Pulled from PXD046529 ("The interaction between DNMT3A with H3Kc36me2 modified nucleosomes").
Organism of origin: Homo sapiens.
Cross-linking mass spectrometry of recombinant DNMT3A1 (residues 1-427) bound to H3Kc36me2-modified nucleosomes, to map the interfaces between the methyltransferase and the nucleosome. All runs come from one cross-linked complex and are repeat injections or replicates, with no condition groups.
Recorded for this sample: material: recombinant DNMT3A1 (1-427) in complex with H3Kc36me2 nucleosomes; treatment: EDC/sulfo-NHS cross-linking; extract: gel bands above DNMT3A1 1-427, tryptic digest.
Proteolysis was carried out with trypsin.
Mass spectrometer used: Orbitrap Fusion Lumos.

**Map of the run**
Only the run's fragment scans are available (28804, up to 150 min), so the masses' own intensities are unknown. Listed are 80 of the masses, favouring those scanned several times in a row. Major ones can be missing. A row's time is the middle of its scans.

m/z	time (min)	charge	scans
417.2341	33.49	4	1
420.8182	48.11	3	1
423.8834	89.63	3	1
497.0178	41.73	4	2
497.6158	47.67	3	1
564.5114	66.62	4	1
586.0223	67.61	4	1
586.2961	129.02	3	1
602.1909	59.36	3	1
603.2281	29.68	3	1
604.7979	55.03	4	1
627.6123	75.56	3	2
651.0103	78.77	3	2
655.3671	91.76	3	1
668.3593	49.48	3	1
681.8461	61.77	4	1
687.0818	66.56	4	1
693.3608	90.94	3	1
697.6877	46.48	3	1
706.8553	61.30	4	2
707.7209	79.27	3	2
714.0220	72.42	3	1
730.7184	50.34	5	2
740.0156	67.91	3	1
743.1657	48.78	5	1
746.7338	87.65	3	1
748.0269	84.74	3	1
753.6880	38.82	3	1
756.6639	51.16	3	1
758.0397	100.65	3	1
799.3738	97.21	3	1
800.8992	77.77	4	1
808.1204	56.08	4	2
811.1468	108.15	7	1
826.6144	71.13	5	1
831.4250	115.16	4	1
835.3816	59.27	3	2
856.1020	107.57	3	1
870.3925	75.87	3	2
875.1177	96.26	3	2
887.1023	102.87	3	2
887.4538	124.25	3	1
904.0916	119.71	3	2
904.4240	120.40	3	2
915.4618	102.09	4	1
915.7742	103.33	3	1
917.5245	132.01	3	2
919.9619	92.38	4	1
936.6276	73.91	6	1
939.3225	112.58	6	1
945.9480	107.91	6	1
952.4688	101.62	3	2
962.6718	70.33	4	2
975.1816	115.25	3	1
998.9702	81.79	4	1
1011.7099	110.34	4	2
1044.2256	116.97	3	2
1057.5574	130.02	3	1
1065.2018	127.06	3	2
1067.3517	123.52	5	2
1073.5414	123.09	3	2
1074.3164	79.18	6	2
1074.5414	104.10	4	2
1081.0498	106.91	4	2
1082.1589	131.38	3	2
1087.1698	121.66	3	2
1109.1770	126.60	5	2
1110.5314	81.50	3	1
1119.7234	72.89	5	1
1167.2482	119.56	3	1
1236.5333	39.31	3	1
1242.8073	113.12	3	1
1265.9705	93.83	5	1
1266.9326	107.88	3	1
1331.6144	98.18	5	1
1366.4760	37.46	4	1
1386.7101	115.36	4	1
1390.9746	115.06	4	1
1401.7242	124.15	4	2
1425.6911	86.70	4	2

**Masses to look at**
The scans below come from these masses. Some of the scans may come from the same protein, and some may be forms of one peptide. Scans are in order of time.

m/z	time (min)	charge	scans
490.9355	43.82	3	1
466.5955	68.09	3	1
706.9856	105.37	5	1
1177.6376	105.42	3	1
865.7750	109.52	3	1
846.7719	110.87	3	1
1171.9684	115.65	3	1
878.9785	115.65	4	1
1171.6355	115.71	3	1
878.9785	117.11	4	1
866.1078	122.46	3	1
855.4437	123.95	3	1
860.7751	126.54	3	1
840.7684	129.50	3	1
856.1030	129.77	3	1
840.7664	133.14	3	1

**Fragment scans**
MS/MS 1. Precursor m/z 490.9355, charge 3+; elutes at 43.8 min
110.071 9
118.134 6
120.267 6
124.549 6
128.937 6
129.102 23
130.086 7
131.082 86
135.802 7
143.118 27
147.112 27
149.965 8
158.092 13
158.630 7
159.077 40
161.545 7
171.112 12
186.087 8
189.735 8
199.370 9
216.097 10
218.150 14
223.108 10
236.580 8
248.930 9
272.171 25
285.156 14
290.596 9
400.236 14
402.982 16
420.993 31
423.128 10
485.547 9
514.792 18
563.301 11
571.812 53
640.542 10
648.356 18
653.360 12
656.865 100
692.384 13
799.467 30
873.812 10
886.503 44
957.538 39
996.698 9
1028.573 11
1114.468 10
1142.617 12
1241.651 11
Sequence: SAGINAASPNKELAK [almost certain, 99%]
From: Maltose/maltodextrin-binding periplasmic protein (malE, P0AEX9, Escherichia coli)
Peak labels: 656.865: y13++, 131.082: a2, 571.812: y11++, 886.503: y8, 159.077: b2, 957.538: y9, 799.467: y7, 147.112: y1, 143.118: internal GI-CO, 129.102: y1-H2O, 648.356: y13-NH3++, 514.792: y10++, 218.150: y2, 400.236: y7++, 285.156: internal GIN, 158.092: internal NA-CO, 692.384: y14++, 1142.617: y11, 653.360: internal PNKELA, 171.112: internal GI, 1028.573: y10, 563.301: y11-NH3++, 216.097: b3, 186.087: internal NA, 130.086: y1-NH3

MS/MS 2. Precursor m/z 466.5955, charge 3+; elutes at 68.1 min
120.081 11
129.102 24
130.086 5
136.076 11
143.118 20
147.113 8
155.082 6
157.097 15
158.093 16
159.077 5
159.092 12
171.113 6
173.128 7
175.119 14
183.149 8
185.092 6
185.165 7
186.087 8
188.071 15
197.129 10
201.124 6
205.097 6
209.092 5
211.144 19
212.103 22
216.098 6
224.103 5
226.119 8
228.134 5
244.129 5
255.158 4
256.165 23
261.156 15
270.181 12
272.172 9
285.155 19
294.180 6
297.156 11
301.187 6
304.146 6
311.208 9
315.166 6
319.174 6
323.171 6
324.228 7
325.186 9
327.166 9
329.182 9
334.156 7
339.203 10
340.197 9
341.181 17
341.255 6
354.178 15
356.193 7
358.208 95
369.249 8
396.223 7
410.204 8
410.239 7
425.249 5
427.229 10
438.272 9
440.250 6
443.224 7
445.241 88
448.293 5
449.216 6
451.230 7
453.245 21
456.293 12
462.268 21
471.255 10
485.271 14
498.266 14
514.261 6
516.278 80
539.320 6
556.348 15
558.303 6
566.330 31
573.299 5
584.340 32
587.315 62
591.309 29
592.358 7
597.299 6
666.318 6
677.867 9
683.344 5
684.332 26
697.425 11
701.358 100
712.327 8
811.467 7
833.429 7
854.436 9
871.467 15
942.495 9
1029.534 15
Sequence: VGVLSAGINAASPNK [almost certain, 99%]
From: Maltose/maltodextrin-binding periplasmic protein (malE, P0AEX9, Escherichia coli)
Peak labels: 701.358: y7, 358.208: y3, 445.241: y4, 516.278: y5, 587.315: y6, 584.340: b7, 566.330: b7-H2O, 684.332: y7-NH3, 129.102: a2, 256.165: b3, 212.103: internal PN, 143.118: internal GI-CO, 285.155: y6-H2O++, 341.181: y3-NH3, 158.093: internal NA-CO, 871.467: y9, 261.156: y2, 556.348: a7, 157.097: b2, 1029.534: y11, 498.266: y5-H2O, 270.181: internal GVL, 697.425: b8, 427.229: y4-H2O, 340.197: y3-H2O, 854.436: y9-NH3, 327.166: internal AASP, 438.272: b5-H2O, 942.495: y10, 329.182: internal LSAG, 369.249: b4, 147.113: y1, 186.087: internal NA, 173.128: internal LS-CO, 811.467: b9, 356.193: internal AGIN, 185.092: internal SP, 201.124: internal LS, 341.255: a4, 171.113: internal GI, 216.098: internal SAG, 244.129: y2-NH3, 130.086: y1-NH3, 228.134: internal IN, 683.344: y7-H2O, 159.077: internal SA

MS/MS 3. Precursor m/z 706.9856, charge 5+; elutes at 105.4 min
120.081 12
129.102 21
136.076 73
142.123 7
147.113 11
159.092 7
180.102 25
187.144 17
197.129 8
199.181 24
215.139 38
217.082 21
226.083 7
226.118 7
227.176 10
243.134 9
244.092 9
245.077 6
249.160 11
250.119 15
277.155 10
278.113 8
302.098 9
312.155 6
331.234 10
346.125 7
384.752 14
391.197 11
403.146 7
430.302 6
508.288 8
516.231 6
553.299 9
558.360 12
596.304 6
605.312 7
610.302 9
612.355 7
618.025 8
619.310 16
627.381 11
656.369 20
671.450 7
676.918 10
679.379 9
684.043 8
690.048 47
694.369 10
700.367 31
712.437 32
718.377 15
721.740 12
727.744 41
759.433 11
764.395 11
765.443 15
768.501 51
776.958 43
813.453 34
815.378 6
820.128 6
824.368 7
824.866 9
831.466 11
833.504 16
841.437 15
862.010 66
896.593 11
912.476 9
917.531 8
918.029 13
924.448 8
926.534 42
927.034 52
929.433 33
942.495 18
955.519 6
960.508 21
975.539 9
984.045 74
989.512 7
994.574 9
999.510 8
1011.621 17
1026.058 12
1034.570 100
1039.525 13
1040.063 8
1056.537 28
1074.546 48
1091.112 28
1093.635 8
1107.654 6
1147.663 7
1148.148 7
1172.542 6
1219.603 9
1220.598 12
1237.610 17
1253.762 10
Sequence: ELAKEFLENYLLTDEGLEAVNKDKPLGAVALK [almost certain, 99%]
From: Maltose/maltodextrin-binding periplasmic protein (malE, P0AEX9, Escherichia coli)
Peak labels: 1034.570: y20++, 984.045: y19++, 136.076: imm. Y, 862.010: y17++, 927.034: y18++ isotope, 768.501: y8, 1074.546: b9, 690.048: y20+++, 776.958: y15++, 926.534: y18++, 727.744: y21+++, 215.139: a2, 813.453: b7-H2O, 712.437: y14++, 700.367: b6-H2O, 1056.537: b9-H2O, 1091.112: y21++, 199.181: internal LL-CO, 217.082: internal TD, 960.508: b8, 129.102: y1-H2O, 656.369: y19+++, 942.495: b8-H2O, 1237.610: b10, 1011.621: y10, 619.310: b10++, 833.504: y16++, 250.119: internal NY-CO, 718.377: b6, 765.443: y22+++, 384.752: y8++, 918.029: y18-H2O++ isotope, 558.360: y6, 120.081: imm. F, 1026.058: y20-NH3++, 1220.598: b10-NH3, 147.113: y1, 896.593: y9, 831.466: b7, 391.197: internal NYL, 627.381: y12++, 676.918: y13++, 1253.762: y12, 331.234: y3, 277.155: b5-H2O++, 227.176: internal LL, 610.302: b10-H2O++, 1219.603: b10-H2O, 302.098: internal DEG, 244.092: internal EN, 243.134: b2, 975.539: y19-NH3++, 553.299: b5-H2O, 278.113: internal NY, 618.025: y18+++, 917.531: y18-H2O++, 226.083: internal EN-H2O, 346.125: internal TDE, 1147.663: y22++, 671.450: y7, 403.146: internal TDEG, 245.077: internal DE, 430.302: y4

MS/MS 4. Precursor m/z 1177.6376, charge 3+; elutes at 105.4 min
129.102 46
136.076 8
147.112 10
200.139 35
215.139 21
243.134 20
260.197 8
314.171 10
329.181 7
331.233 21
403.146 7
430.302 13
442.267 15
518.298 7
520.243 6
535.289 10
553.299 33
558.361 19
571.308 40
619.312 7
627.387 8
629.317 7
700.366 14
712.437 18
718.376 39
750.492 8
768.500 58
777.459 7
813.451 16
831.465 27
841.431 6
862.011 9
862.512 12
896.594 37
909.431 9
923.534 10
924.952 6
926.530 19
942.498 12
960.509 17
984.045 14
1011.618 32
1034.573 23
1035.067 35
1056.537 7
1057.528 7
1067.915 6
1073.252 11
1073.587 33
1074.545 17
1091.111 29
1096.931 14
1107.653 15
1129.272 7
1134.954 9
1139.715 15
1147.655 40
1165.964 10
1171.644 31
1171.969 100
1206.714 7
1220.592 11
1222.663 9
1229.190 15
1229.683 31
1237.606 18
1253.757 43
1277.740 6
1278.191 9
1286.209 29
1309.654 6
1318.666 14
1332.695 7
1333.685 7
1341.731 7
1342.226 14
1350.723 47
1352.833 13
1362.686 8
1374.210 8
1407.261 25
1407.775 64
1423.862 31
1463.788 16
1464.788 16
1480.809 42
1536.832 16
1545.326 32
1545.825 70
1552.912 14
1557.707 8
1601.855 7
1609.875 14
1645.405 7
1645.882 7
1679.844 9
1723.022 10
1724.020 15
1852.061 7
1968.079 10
Same neutral mass as scan 3, in a different charge state and at about the same time. Recurring here: scan 3's y12++, y14++, y17++, y18++, y19++, y20++, y21++ and y22++.
Sequence: ELAKEFLENYLLTDEGLEAVNKDKPLGAVALK [almost certain, 99%]
From: Maltose/maltodextrin-binding periplasmic protein (malE, P0AEX9, Escherichia coli)
Peak labels: 1171.969: p-NH3+++, 1545.825: y28++ isotope, 768.500: y8, 1350.723: y25++, 129.102: y1-H2O, 1253.757: y12, 1480.809: y27++, 1147.655: y22++, 571.308: b5, 718.376: b6, 896.594: y9, 200.139: internal AK, 1035.067: y20++ isotope, 553.299: b5-H2O, 1073.587: y29+++ isotope, 1011.618: y10, 1545.326: y28++, 1171.644: p-H2O+++, 1229.683: y23++ isotope, 1423.862: y14, 1091.111: y21++, 1286.209: y24++, 831.465: b7, 1407.261: y26++, 1034.573: y20++, 215.139: a2, 331.233: y3, 243.134: b2, 926.530: y18++, 558.361: y6, 1237.606: b10, 712.437: y14++, 1074.545: b9, 960.509: b8, 1464.788: b12 isotope, 813.451: b7-H2O, 1463.788: b12, 1536.832: y28-NH3++, 1229.190: y23++, 442.267: b4, 1724.020: y17 isotope, 1139.715: y11, 700.366: b6-H2O, 984.045: y19++, 1342.226: y25-NH3++, 1096.931: y30+++, 1552.912: y15, 430.302: y4, 1352.833: y13, 862.512: y17++ isotope, 942.498: b8-H2O, 1220.592: b10-NH3, 1073.252: y29+++, 147.112: y1, 1723.022: y17, 314.171: b3, 1679.844: b14, 862.011: y17++, 136.076: imm. Y, 627.387: y12++, 260.197: y2, 518.298: internal KEFL, 403.146: internal TDEG, 1057.528: b9-NH3, 329.181: internal AKE, 1852.061: y18, 619.312: b10++, 1341.731: y25-H2O++, 1333.685: b11-NH3, 1332.695: b11-H2O, 1056.537: b9-H2O, 520.243: internal LENY, 924.952: b16-NH3++, 1309.654: b23-NH3++

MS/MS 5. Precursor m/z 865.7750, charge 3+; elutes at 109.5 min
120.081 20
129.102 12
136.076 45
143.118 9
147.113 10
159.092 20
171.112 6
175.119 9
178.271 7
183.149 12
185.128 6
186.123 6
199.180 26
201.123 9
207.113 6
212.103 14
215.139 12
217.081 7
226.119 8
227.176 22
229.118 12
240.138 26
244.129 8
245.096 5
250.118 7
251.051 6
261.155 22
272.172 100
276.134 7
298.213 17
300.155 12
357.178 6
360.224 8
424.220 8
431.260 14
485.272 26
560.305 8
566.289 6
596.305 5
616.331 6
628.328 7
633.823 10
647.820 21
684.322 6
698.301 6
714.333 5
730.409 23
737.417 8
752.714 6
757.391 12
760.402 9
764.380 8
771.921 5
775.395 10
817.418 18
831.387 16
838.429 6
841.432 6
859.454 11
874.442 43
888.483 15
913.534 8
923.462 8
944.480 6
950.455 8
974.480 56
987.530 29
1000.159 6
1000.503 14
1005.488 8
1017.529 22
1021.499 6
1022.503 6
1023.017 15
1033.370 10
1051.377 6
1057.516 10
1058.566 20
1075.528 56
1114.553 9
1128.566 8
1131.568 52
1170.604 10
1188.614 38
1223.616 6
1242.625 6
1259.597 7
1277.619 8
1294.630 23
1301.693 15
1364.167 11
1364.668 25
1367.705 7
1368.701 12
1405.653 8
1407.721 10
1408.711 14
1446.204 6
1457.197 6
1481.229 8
Sequence: E[Carbamidomethyl]LAKEFLENYLLTDEGLEAVNK [about even, 40%]; else ELAK[Carbamidomethyl]EFLENYLLTDEGLEAVNK [less likely, 15%]; else [Carbamidomethyl]-ELAKEFLENYLLTDEGLEAVNK [less likely, 10%]; else ELAKE[Carbamidomethyl]FLENYLLTDEGLEAVNK [less likely, 5%]
These differ only in where the modification sits.
From: Maltose/maltodextrin-binding periplasmic protein (malE, P0AEX9, Escherichia coli), if the peptide is right
Peak labels under the best match: 974.480: y9, 1075.528: y10, 1131.568: b9, 136.076: imm. Y, 1188.614: y11, 199.180: internal LL-CO, 730.409: y7, 1294.630: b10, 1017.529: b8, 227.176: internal LL, 261.155: y2, 647.820: b10++, 120.081: imm. F, 888.483: b7, 1301.693: y12, 431.260: y4, 1000.503: b8-NH3, 129.102: y1-H2O, 300.155: b2, 757.391: b6-H2O, 215.139: internal LT, 859.454: y8, 1170.604: y11-H2O, 147.113: y1, 775.395: b6, 1407.721: b11, 1057.516: y10-H2O, 143.118: internal GL-CO, 560.305: y5, 360.224: y3, 244.129: y2-NH3, 217.081: internal TD, 628.328: b5, 185.128: internal LA, 357.178: internal LEN, 566.289: b9++, 171.112: internal GL

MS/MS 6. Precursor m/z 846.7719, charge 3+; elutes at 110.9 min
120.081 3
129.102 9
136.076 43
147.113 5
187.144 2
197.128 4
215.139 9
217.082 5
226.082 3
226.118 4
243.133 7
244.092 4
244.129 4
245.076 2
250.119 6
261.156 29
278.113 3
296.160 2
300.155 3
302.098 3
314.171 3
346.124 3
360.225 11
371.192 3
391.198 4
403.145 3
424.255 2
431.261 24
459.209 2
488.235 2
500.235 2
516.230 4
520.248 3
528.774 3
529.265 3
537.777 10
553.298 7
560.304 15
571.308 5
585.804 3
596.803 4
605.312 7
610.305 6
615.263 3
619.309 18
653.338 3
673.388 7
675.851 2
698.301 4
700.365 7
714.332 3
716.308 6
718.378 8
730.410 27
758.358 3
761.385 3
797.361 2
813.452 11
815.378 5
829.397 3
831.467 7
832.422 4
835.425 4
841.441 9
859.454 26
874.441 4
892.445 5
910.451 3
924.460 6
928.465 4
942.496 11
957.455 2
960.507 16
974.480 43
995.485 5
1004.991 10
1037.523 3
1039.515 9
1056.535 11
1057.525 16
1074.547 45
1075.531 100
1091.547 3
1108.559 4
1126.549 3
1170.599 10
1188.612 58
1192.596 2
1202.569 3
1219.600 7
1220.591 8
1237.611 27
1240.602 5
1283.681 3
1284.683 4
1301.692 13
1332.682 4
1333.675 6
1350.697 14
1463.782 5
Compared with scan 4, the neutral mass is about 992.60 Da lighter. Recurring here: scan 4's b6, b7, b8, b9, b10, b10++, b12 and y1. Moved by the same mass: scan 4's y12 to 261.156 (y2 here), y14 to 431.261 (y4 here), y15 to 560.304 (y5 here), y17 to 730.410 (y7 here), y18 to 859.454 (y8 here).
Sequence: ELAKEFLENYLLTDEGLEAVNK [almost certain, 99%]
From: Maltose/maltodextrin-binding periplasmic protein (malE, P0AEX9, Escherichia coli)
Peak labels: 1075.531: y10, 1188.612: y11, 1074.547: b9, 136.076: imm. Y, 974.480: y9, 261.156: y2, 1237.611: b10, 730.410: y7, 859.454: y8, 431.261: y4, 619.309: b10++, 1057.525: b9-NH3, 960.507: b8, 560.304: y5, 1350.697: b11, 1301.692: y12, 1056.535: b9-H2O, 360.225: y3, 942.496: b8-H2O, 813.452: b7-H2O, 537.777: b9++, 1170.599: y11-H2O, 215.139: a2, 129.102: y1-H2O, 841.441: y8-H2O, 1220.591: b10-NH3, 718.378: b6, 700.365: b6-H2O, 243.133: b2, 1219.600: b10-H2O, 831.467: b7, 673.388: y6, 553.298: b5-H2O, 610.305: b10-H2O++, 924.460: b16-H2O++, 250.119: internal NY-CO, 1333.675: b11-NH3, 217.082: internal TD, 1463.782: b12, 147.113: y1, 571.308: b5, 244.129: y2-NH3, 391.198: internal NYL, 244.092: internal EN, 1332.682: b11-H2O, 1284.683: y12-H2O isotope, 226.082: internal EN-H2O, 403.145: internal TDEG, 278.113: internal NY, 528.774: b9-H2O++, 585.804: y11-H2O++, 120.081: imm. F, 529.265: b9-NH3++, 1283.681: y12-H2O, 346.124: internal TDE, 300.155: internal EGL, 371.192: internal GLEA, 314.171: b3, 302.098: internal DEG, 424.255: b4-H2O, 957.455: y9-NH3, 245.076: internal DE, 296.160: b3-H2O, 459.209: internal LTDE, 675.851: b11++

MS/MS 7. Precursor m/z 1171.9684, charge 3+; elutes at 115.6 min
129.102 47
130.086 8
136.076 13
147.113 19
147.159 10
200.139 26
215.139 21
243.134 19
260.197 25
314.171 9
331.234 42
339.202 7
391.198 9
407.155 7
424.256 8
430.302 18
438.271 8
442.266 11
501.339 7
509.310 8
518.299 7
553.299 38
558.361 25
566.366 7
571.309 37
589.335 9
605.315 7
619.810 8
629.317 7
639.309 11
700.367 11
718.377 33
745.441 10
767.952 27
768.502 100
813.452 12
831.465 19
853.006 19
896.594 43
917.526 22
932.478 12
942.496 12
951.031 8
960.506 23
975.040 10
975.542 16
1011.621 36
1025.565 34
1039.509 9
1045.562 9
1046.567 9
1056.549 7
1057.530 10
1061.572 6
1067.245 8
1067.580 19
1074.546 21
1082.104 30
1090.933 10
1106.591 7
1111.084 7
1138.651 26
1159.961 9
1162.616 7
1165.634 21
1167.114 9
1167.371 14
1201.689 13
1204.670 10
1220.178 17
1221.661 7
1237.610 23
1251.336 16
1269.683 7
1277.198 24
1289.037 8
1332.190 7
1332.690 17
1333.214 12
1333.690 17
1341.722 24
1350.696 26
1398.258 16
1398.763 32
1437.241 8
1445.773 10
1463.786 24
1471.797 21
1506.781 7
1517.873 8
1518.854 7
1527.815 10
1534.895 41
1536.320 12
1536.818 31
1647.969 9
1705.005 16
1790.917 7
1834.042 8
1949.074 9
Against scan 4, this peptide measures about 17.01 Da lighter. The peaks in common include scan 4's y1, y2, y3, y4, y6, y8, y9 and y10. Moved by the same mass, divided by the ion's charge: that scan's y26++ to 1398.763, y28++ to 1536.818, y29+++ to 1067.580.
Sequence: ELAKEFLENYLLTDEGLEAVN[Ammonia-loss]KDKPLGAVALK [more likely than not, 65%]
From: Maltose/maltodextrin-binding periplasmic protein (malE, P0AEX9, Escherichia coli), if the peptide is right
Peak labels: 768.502: y8, 129.102: y1-H2O, 896.594: y9, 331.234: y3, 553.299: b5-H2O, 571.309: b5, 1011.621: y10, 718.377: b6, 1398.763: y26++, 1536.818: y28++, 200.139: internal AK, 1350.696: b11, 558.361: y6, 260.197: y2, 1463.786: b12, 960.506: b8, 1237.610: b10, 1074.546: b9, 215.139: a2, 1067.580: y29+++, 147.113: y1, 831.465: b7, 243.134: b2, 430.302: y4, 1333.690: b11-H2O isotope, 1332.690: b11-H2O, 136.076: imm. Y, 942.496: b8-H2O, 1333.214: y25-H2O++, 813.452: b7-H2O, 700.367: b6-H2O, 442.266: b4, 1527.815: y28-H2O++, 1445.773: b12-H2O, 1057.530: b9-NH3, 314.171: b3, 391.198: internal NYL, 509.310: internal PLGAVA, 130.086: y1-NH3, 1517.873: y15-H2O, 438.271: internal PLGAV, 424.256: b4-H2O, 518.299: internal KEFL, 407.155: internal ENY, 501.339: y5, 1518.854: y15-NH3, 339.202: internal PLGA

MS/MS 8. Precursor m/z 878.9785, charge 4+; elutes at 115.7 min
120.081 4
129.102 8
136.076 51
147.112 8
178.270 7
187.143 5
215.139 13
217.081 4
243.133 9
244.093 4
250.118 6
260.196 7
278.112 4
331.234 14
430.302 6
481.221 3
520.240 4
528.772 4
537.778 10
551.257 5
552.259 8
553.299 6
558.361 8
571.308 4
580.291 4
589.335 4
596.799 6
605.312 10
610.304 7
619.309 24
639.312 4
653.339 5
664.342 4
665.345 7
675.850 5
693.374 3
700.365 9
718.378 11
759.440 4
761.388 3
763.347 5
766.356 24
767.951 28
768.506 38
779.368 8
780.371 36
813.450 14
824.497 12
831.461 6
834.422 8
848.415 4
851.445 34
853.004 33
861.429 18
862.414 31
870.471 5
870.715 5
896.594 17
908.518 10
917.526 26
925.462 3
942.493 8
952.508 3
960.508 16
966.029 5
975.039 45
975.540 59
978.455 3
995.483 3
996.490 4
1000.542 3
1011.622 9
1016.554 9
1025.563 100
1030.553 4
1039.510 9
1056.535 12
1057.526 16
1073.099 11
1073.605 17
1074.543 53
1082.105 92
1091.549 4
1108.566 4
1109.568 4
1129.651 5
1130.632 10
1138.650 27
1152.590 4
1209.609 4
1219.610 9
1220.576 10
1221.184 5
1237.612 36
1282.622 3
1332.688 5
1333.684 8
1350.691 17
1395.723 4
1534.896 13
Against scan 4, the neutral mass is about 18.01 Da lighter. Recurring here: scan 4's y1, y2, y3, y4, y6, y8, y9 and y10. Moved by the same mass, divided by the ion's charge: scan 4's y15 to 1534.896, y17++ to 853.004, y18++ to 917.526, y19++ to 975.039, y20++ to 1025.563.
Sequence: ELAKEFLENYLLTDEGLE[Dehydrated]AVNKDKPLGAVALK [more likely than not, 80%]
From: Maltose/maltodextrin-binding periplasmic protein (malE, P0AEX9, Escherichia coli), if the peptide is right
Peak labels: 1025.563: y20++, 1082.105: y21++, 975.540: y19++ isotope, 1074.543: b9, 136.076: imm. Y, 975.039: y19++, 768.506: y8, 1237.612: b10, 853.004: y17++, 767.951: y15++, 1138.650: y22++, 917.526: y18++, 619.309: b10++, 1350.691: b11, 896.594: y9, 1073.605: y21-H2O++ isotope, 960.508: b8, 1057.526: b9-NH3, 813.450: b7-H2O, 331.234: y3, 215.139: a2, 1534.896: y15, 824.497: y16++, 1056.535: b9-H2O, 1073.099: y21-H2O++, 718.378: b6, 908.518: y18-H2O++, 1220.576: b10-NH3, 537.778: b9++, 1016.554: y20-H2O++, 700.365: b6-H2O, 243.133: b2, 1219.610: b10-H2O, 1011.622: y10, 129.102: y1-H2O, 942.493: b8-H2O, 147.112: y1, 1333.684: b11-H2O isotope, 558.361: y6, 610.304: b10-H2O++, 260.196: y2, 553.299: b5-H2O, 250.118: internal NY-CO, 831.461: b7, 430.302: y4, 966.029: y19-H2O++, 1129.651: y22-H2O++, 1332.688: b11-H2O, 675.850: b11++, 759.440: y22+++, 571.308: b5, 1209.609: a10, 528.772: b9-H2O++, 520.240: internal LENY, 244.093: internal EN, 217.081: internal TD, 278.112: internal NY, 120.081: imm. F

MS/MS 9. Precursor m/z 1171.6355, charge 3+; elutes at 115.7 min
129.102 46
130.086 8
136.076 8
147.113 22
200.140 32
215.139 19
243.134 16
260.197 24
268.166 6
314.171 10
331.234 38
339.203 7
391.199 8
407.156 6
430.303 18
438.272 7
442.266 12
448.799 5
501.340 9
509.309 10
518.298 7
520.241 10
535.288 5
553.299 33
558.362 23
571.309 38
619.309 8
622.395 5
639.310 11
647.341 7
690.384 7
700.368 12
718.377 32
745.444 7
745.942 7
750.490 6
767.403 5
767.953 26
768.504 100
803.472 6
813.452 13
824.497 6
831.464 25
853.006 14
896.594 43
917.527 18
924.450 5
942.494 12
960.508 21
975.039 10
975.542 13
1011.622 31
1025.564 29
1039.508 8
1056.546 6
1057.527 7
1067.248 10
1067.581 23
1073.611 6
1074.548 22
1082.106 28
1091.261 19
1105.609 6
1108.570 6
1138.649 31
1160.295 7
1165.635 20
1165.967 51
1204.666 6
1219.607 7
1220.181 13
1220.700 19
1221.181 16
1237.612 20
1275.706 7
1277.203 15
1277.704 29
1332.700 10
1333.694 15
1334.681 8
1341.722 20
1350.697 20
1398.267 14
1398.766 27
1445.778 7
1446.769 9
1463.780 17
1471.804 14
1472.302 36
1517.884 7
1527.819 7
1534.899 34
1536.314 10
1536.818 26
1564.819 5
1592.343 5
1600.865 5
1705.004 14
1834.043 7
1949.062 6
Relative to scan 4, this peptide measures about 18.01 Da lighter. Recurring here: scan 4's y1, y2, y3, y4, y6, y8, y9 and y10. Shifted by that mass, divided by the ion's charge: scan 4's y15 to 1534.899, y17 to 1705.004, y17++ to 853.006, y18 to 1834.043, y18++ to 917.527.
Sequence: ELAKEFLENYLLTDEGLE[Dehydrated]AVNKDKPLGAVALK [more likely than not, 80%]
From: Maltose/maltodextrin-binding periplasmic protein (malE, P0AEX9, Escherichia coli), if the peptide is right
Peak labels: 768.504: y8, 1165.967: p-NH3+++, 129.102: y1-H2O, 896.594: y9, 571.309: b5, 331.234: y3, 1472.302: y27++ isotope, 1534.899: y15, 553.299: b5-H2O, 718.377: b6, 200.140: internal AK, 1138.649: y22++, 1011.622: y10, 1277.704: y24++ isotope, 1025.564: y20++, 1082.106: y21++, 1398.766: y26++ isotope, 1536.818: y28++ isotope, 767.953: y15++, 831.464: b7, 260.197: y2, 558.362: y6, 1067.581: y29+++ isotope, 1074.548: b9, 147.113: y1, 960.508: b8, 1341.722: y25++, 1237.612: b10, 1165.635: p-H2O+++, 1350.697: b11, 215.139: a2, 917.527: y18++, 430.303: y4, 1463.780: b12, 243.134: b2, 1277.203: y24++, 1471.804: y27++, 853.006: y17++, 1398.267: y26++, 1705.004: y17, 975.542: y19++ isotope, 813.452: b7-H2O, 1220.181: y23++, 700.368: b6-H2O, 442.266: b4, 942.494: b8-H2O, 1536.314: y28++, 1067.248: y29+++, 975.039: y19++, 509.309: internal PLGAVA, 314.171: b3, 520.241: internal LENY, 501.340: y5, 619.309: b10++, 391.199: internal NYL, 136.076: imm. Y, 130.086: y1-NH3, 1057.527: b9-NH3, 1445.778: b12-H2O, 438.272: internal PLGAV, 1527.819: y28-NH3++, 339.203: internal PLGA, 1517.884: y15-NH3, 1834.043: y18, 1219.607: b10-H2O, 518.298: internal KEFL, 690.384: a6, 1949.062: y19, 824.497: y16++, 268.166: internal PLG, 1056.546: b9-H2O, 803.472: a7, 407.156: internal ENY, 924.450: b16-H2O++, 448.799: y9++, 1564.819: b13

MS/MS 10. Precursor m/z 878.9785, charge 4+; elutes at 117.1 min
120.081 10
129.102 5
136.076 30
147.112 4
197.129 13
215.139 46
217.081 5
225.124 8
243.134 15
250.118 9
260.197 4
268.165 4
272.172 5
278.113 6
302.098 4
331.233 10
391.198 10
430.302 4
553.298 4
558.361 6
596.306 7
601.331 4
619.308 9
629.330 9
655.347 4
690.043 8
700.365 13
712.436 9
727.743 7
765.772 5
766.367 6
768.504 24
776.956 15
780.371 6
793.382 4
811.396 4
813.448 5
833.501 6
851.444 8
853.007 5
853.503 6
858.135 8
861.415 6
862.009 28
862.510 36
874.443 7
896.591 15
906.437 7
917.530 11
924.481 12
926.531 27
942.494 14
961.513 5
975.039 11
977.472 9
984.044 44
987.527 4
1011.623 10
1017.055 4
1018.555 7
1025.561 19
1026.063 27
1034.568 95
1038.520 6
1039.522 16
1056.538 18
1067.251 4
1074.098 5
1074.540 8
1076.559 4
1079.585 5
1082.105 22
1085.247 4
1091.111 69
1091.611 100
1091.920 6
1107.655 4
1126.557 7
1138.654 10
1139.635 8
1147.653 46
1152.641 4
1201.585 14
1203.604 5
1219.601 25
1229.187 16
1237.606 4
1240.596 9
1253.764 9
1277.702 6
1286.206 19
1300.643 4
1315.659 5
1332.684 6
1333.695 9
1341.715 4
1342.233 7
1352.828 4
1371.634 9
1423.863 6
Sequence: not identified

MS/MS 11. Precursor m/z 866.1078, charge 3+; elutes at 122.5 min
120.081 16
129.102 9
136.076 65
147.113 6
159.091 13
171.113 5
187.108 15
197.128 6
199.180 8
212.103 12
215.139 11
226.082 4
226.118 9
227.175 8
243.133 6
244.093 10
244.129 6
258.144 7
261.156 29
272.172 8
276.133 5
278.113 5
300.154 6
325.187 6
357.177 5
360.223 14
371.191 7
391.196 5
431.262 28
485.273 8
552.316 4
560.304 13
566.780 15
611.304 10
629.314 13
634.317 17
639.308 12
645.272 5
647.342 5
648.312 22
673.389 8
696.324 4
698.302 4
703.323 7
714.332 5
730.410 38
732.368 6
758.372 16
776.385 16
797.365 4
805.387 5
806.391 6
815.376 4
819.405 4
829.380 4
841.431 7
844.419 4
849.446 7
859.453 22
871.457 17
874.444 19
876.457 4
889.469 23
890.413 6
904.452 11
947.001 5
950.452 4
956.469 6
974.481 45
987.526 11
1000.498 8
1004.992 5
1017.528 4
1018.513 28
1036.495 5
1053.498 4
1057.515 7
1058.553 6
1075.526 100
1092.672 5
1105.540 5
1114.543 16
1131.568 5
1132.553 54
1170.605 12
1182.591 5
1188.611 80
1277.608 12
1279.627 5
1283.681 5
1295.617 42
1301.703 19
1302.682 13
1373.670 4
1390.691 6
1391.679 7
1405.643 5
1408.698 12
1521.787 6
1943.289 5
Compared with scan 6, this peptide measures about 58.01 Da heavier. Recurring here: that scan's y5, y6, y7, y8, y9, y10, y11 and y12. Shifted by that mass: that scan's b5 to 629.314, b6 to 776.385, b7 to 889.469, b8 to 1018.513, b9 to 1132.553.
Sequence: ELAK[Carboxymethyl]EFLENYLLTDEGLEAVNK [more likely than not, 70%]
From: Maltose/maltodextrin-binding periplasmic protein (malE, P0AEX9, Escherichia coli), if the peptide is right
Peak labels: 1075.526: y10, 1188.611: y11, 136.076: imm. Y, 1132.553: b9, 974.481: y9, 1295.617: b10, 730.410: y7, 261.156: y2, 1018.513: b8, 431.262: y4, 889.469: b7, 859.453: y8, 648.312: b10++, 1301.703: y12, 871.457: b7-H2O, 776.385: b6, 120.081: imm. F, 758.372: b6-H2O, 1114.543: b9-H2O, 566.780: b9++, 360.223: y3, 560.304: y5, 629.314: b5, 1408.698: b11, 1277.608: b10-H2O, 1170.605: y11-H2O, 639.308: b10-H2O++, 215.139: a2, 611.304: b5-H2O, 244.093: internal EN, 129.102: y1-H2O, 673.389: y6, 1000.498: b8-H2O, 199.180: internal LL-CO, 227.175: internal LL, 1391.679: b11-NH3, 371.191: internal GLEA, 258.144: internal AK[Carboxymethyl], 1057.515: y10-H2O, 244.129: y2-NH3, 243.133: b2, 1521.787: b12, 300.154: internal EGL, 147.113: y1, 956.469: y9-H2O, 1390.691: b11-H2O, 391.196: internal NYL, 357.177: internal LEN, 1283.681: y12-H2O, 171.113: internal GL, 278.113: internal NY, 226.082: internal EN-H2O

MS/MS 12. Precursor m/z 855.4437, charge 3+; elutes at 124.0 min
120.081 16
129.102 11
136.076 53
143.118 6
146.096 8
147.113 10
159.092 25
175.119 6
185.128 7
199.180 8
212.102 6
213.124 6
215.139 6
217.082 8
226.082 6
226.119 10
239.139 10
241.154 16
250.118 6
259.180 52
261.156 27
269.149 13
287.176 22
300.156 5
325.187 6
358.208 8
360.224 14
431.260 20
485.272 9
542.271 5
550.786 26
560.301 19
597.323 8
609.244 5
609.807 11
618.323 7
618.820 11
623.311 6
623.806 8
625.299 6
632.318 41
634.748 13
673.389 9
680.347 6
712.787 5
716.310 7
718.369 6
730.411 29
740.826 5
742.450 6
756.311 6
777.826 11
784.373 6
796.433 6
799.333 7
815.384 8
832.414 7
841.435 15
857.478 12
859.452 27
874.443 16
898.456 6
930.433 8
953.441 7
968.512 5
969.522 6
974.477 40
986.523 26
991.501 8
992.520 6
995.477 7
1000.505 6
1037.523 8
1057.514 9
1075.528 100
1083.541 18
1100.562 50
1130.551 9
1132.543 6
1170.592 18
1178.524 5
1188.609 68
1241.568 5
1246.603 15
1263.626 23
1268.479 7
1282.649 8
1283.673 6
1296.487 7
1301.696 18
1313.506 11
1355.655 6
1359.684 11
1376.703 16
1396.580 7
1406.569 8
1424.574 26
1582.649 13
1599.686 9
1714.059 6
Sequence: [Delta:H(2)C(2)]-ELAKEFLENYLLTDEGLEAVNK [about even, 40%]
From: Maltose/maltodextrin-binding periplasmic protein (malE, P0AEX9, Escherichia coli), if the peptide is right
Peak labels: 1075.528: y10, 1188.609: y11, 136.076: imm. Y, 1100.562: b9, 632.318: b10++, 974.477: y9, 730.411: y7, 261.156: y2, 859.452: y8, 986.523: b8, 550.786: b9++, 1263.626: b10, 431.260: y4, 560.301: y5, 1170.592: y11-H2O, 1301.696: y12, 1083.541: b9-NH3, 1376.703: b11, 241.154: a2, 120.081: imm. F, 841.435: y8-H2O, 1246.603: b10-NH3, 360.224: y3, 269.149: b2, 857.478: b7, 1359.684: b11-NH3, 129.102: y1-H2O, 147.113: y1, 1057.514: y10-H2O, 673.389: y6, 623.806: b10-NH3++, 597.323: b5, 217.082: internal TD, 185.128: internal LA, 680.347: b11-NH3++, 969.522: b8-H2O isotope, 1283.673: y12-H2O, 623.311: b10-H2O++, 215.139: internal LT, 300.156: internal EGL, 968.512: b8-H2O, 542.271: b9-NH3++

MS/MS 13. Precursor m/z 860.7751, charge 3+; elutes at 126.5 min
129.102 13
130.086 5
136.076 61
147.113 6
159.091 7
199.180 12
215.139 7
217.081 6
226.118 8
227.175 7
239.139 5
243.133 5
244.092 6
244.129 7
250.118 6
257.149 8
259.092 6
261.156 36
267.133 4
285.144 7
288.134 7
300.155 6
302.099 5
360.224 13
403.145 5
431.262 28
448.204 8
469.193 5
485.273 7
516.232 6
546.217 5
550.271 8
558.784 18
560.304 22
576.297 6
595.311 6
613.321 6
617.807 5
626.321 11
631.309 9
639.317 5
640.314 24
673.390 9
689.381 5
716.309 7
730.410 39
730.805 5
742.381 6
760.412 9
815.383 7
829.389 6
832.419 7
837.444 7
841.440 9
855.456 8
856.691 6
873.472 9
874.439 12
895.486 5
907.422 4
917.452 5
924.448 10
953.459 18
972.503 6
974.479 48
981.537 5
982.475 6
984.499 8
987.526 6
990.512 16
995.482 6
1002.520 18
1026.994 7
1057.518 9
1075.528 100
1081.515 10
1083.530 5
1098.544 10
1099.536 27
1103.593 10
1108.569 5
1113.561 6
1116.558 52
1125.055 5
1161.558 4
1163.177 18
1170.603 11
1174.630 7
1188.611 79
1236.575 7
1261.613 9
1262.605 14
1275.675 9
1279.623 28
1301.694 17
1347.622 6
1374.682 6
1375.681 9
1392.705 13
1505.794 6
Sequence: unknown

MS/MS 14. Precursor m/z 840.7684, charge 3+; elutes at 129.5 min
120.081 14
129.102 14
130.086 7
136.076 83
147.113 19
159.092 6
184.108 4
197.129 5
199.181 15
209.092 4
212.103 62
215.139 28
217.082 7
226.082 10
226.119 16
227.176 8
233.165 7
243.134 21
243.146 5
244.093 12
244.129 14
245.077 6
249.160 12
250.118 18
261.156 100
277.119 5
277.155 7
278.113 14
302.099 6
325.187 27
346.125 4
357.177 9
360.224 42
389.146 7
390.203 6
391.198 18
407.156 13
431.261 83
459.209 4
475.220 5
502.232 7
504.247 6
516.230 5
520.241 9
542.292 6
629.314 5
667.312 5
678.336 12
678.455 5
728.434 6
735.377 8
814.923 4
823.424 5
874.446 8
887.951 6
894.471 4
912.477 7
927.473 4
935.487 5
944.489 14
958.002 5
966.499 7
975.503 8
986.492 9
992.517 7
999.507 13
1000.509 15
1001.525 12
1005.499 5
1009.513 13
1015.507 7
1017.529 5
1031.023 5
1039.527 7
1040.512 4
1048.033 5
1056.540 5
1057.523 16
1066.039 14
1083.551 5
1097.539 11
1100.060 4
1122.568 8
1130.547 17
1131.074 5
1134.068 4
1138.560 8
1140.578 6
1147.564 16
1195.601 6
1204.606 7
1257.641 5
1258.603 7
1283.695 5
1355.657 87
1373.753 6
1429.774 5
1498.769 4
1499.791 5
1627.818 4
Sequence: ELAKEFLENYLLTDEGLE[Dehydrated]AVNK [less likely, 25%]; else ELAKEFLENYLLTDE[Dehydrated]GLEAVNK [less likely, 10%]
These differ only in where the modification sits.
From: Maltose/maltodextrin-binding periplasmic protein (malE, P0AEX9, Escherichia coli), if the peptide is right
Peak labels under the best match: 261.156: y2, 431.261: y4, 136.076: imm. Y, 360.224: y3, 215.139: a2, 243.134: b2, 147.113: y1, 391.198: internal NYL, 1057.523: y10, 120.081: imm. F, 129.102: y1-H2O, 244.129: y2-NH3, 407.156: internal ENY, 520.241: internal LENY, 357.177: internal LEN, 975.503: y17++, 130.086: y1-NH3, 277.155: b5-H2O++, 966.499: y17-H2O++, 389.146: internal ENY-H2O, 390.203: internal EFL, 302.099: internal DEG, 504.247: internal FLEN, 542.292: y5, 1056.540: b9-H2O, 1131.074: y20-NH3++, 1031.023: y18-H2O++, 823.424: y8-H2O, 1283.695: y12, 243.146: y2-H2O, 346.125: internal TDE, 459.209: internal LTDE

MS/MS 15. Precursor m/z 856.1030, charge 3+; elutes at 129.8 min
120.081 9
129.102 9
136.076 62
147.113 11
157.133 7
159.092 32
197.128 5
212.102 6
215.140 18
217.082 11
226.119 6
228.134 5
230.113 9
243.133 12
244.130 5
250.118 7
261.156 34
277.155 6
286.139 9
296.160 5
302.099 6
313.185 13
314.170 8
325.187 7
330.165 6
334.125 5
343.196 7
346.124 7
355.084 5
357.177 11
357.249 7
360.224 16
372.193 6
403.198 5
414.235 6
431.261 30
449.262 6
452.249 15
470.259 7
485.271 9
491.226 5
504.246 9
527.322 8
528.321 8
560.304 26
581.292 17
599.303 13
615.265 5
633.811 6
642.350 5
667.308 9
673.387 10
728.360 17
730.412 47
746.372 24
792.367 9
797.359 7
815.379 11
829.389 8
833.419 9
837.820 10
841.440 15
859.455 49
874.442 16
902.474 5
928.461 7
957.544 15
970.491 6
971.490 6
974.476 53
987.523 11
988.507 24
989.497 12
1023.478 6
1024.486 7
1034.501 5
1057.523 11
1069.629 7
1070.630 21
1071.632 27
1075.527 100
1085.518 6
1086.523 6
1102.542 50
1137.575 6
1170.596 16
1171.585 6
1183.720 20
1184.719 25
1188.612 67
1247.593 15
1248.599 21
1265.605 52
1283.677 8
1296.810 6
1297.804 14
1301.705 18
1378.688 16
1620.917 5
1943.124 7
Relative to scan 6, the neutral mass is about 27.99 Da heavier. Shared peaks include that scan's y4, y5, y6, y7, y9, y10, y11 and y12. Moved by the same mass: scan 6's b5 to 599.303, b6 to 746.372, b7 to 859.455, b8 to 988.507, b9 to 1102.542.
Sequence: ELAK[Formyl]EFLENYLLTDEGLEAVNK [highly likely, 90%]
From: Maltose/maltodextrin-binding periplasmic protein (malE, P0AEX9, Escherichia coli)
Peak labels: 1075.527: y10, 1188.612: y11, 136.076: imm. Y, 974.476: y9, 1265.605: b10, 1102.542: b9, 859.455: b7, 730.412: y7, 261.156: y2, 431.261: y4, 560.304: y5, 988.507: b8, 746.372: b6, 1248.599: b10-H2O isotope, 215.140: a2, 1301.705: y12, 581.292: b5-H2O, 728.360: b6-H2O, 360.224: y3, 1378.688: b11, 1170.596: y11-H2O, 452.249: b4-H2O, 841.440: b7-H2O, 1247.593: b10-H2O, 599.303: b5, 243.133: b2, 1057.523: y10-H2O, 217.082: internal TD, 357.177: internal AK[Formyl]E, 147.113: y1, 673.387: y6, 504.246: internal AK[Formyl]EF, 129.102: y1-H2O, 286.139: internal K[Formyl]E, 120.081: imm. F, 1283.677: y12-H2O, 314.170: b3, 470.259: b4, 346.124: internal TDE, 343.196: y3-NH3, 330.165: internal LTD, 1086.523: b9-NH3 isotope, 302.099: internal DEG, 1085.518: b9-NH3, 971.490: b8-H2O isotope, 1171.585: y11-NH3, 414.235: y4-NH3, 277.155: internal YL, 970.491: b8-H2O, 244.130: y2-NH3, 642.350: y12-H2O++, 296.160: b3-H2O, 228.134: internal AK[Formyl]

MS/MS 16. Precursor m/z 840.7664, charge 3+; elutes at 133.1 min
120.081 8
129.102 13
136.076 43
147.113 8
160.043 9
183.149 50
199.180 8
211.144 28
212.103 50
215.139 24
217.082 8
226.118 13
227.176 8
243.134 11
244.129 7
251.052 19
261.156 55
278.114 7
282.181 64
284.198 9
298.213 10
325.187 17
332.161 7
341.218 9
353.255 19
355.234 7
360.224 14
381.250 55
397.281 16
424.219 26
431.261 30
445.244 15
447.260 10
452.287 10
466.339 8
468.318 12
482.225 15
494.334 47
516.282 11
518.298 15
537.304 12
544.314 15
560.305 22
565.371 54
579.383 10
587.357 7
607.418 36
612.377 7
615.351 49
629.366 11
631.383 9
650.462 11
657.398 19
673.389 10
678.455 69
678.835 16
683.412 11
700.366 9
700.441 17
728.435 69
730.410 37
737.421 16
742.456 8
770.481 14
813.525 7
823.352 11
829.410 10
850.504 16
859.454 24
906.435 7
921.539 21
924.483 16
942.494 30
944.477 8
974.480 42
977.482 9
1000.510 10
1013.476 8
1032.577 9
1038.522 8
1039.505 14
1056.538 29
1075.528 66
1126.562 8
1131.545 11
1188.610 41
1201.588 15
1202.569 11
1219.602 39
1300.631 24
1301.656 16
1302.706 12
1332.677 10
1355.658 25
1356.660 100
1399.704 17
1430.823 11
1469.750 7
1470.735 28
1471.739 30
Sequence: ELAKEFLE[Dehydrated]NYLLTDEGLEAVNK [about even, 40%]; else ELAKE[Dehydrated]FLENYLLTDEGLEAVNK [about even, 40%]; else E[Dehydrated]LAKEFLENYLLTDEGLEAVNK [less likely, 5%]
These differ only in where the modification sits.
From: Maltose/maltodextrin-binding periplasmic protein (malE, P0AEX9, Escherichia coli)
Peak labels under the best match: 1075.528: y10, 261.156: y2, 136.076: imm. Y, 974.480: y9, 1188.610: y11, 1219.602: b10, 730.410: y7, 942.494: b8, 431.261: y4, 1056.538: b9, 215.139: a2, 859.454: y8, 560.305: y5, 924.483: b8-H2O, 518.298: internal KEFL, 1201.588: b10-H2O, 360.224: y3, 1039.505: b9-NH3, 129.102: y1-H2O, 1202.569: b10-NH3, 243.134: b2, 1332.677: b11, 673.389: y6, 700.366: b6-H2O, 1038.522: b9-H2O, 120.081: imm. F, 147.113: y1, 244.129: y2-NH3

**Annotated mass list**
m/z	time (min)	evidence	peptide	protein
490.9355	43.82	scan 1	SAGINAASPNKELAK	malE
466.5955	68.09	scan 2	VGVLSAGINAASPNK	malE
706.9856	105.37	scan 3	ELAKEFLENYLLTDEGLEAVNKDKPLGAVALK	malE
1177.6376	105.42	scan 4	ELAKEFLENYLLTDEGLEAVNKDKPLGAVALK	malE
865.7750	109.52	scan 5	E[Carbamidomethyl]LAKEFLENYLLTDEGLEAVNK (only a guess)	malE, if the peptide is right
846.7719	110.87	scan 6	ELAKEFLENYLLTDEGLEAVNK	malE
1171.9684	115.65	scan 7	ELAKEFLENYLLTDEGLEAVN[Ammonia-loss]KDKPLGAVALK (uncertain)	malE, if the peptide is right
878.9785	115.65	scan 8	ELAKEFLENYLLTDEGLE[Dehydrated]AVNKDKPLGAVALK (uncertain)	malE, if the peptide is right
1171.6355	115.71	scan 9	ELAKEFLENYLLTDEGLE[Dehydrated]AVNKDKPLGAVALK (uncertain)	malE, if the peptide is right
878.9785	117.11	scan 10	unassigned	-
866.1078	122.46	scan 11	ELAK[Carboxymethyl]EFLENYLLTDEGLEAVNK (uncertain)	malE, if the peptide is right
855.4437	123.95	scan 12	[Delta:H(2)C(2)]-ELAKEFLENYLLTDEGLEAVNK (only a guess)	malE, if the peptide is right
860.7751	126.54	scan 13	unassigned	-
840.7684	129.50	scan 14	ELAKEFLENYLLTDEGLE[Dehydrated]AVNK (only a guess)	malE, if the peptide is right
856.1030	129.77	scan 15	ELAK[Formyl]EFLENYLLTDEGLEAVNK	malE
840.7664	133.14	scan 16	ELAKEFLE[Dehydrated]NYLLTDEGLEAVNK (site uncertain)	malE

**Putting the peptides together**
- Scans 1, 2, 3, 4, 6, 15 and 16: 4 peptides of Maltose/maltodextrin-binding periplasmic protein (malE, P0AEX9, Escherichia coli). These scans cover residues 285-331 of its 396 residues. Scans 5, 7, 8, 9, 11, 12 and 14 may belong here too.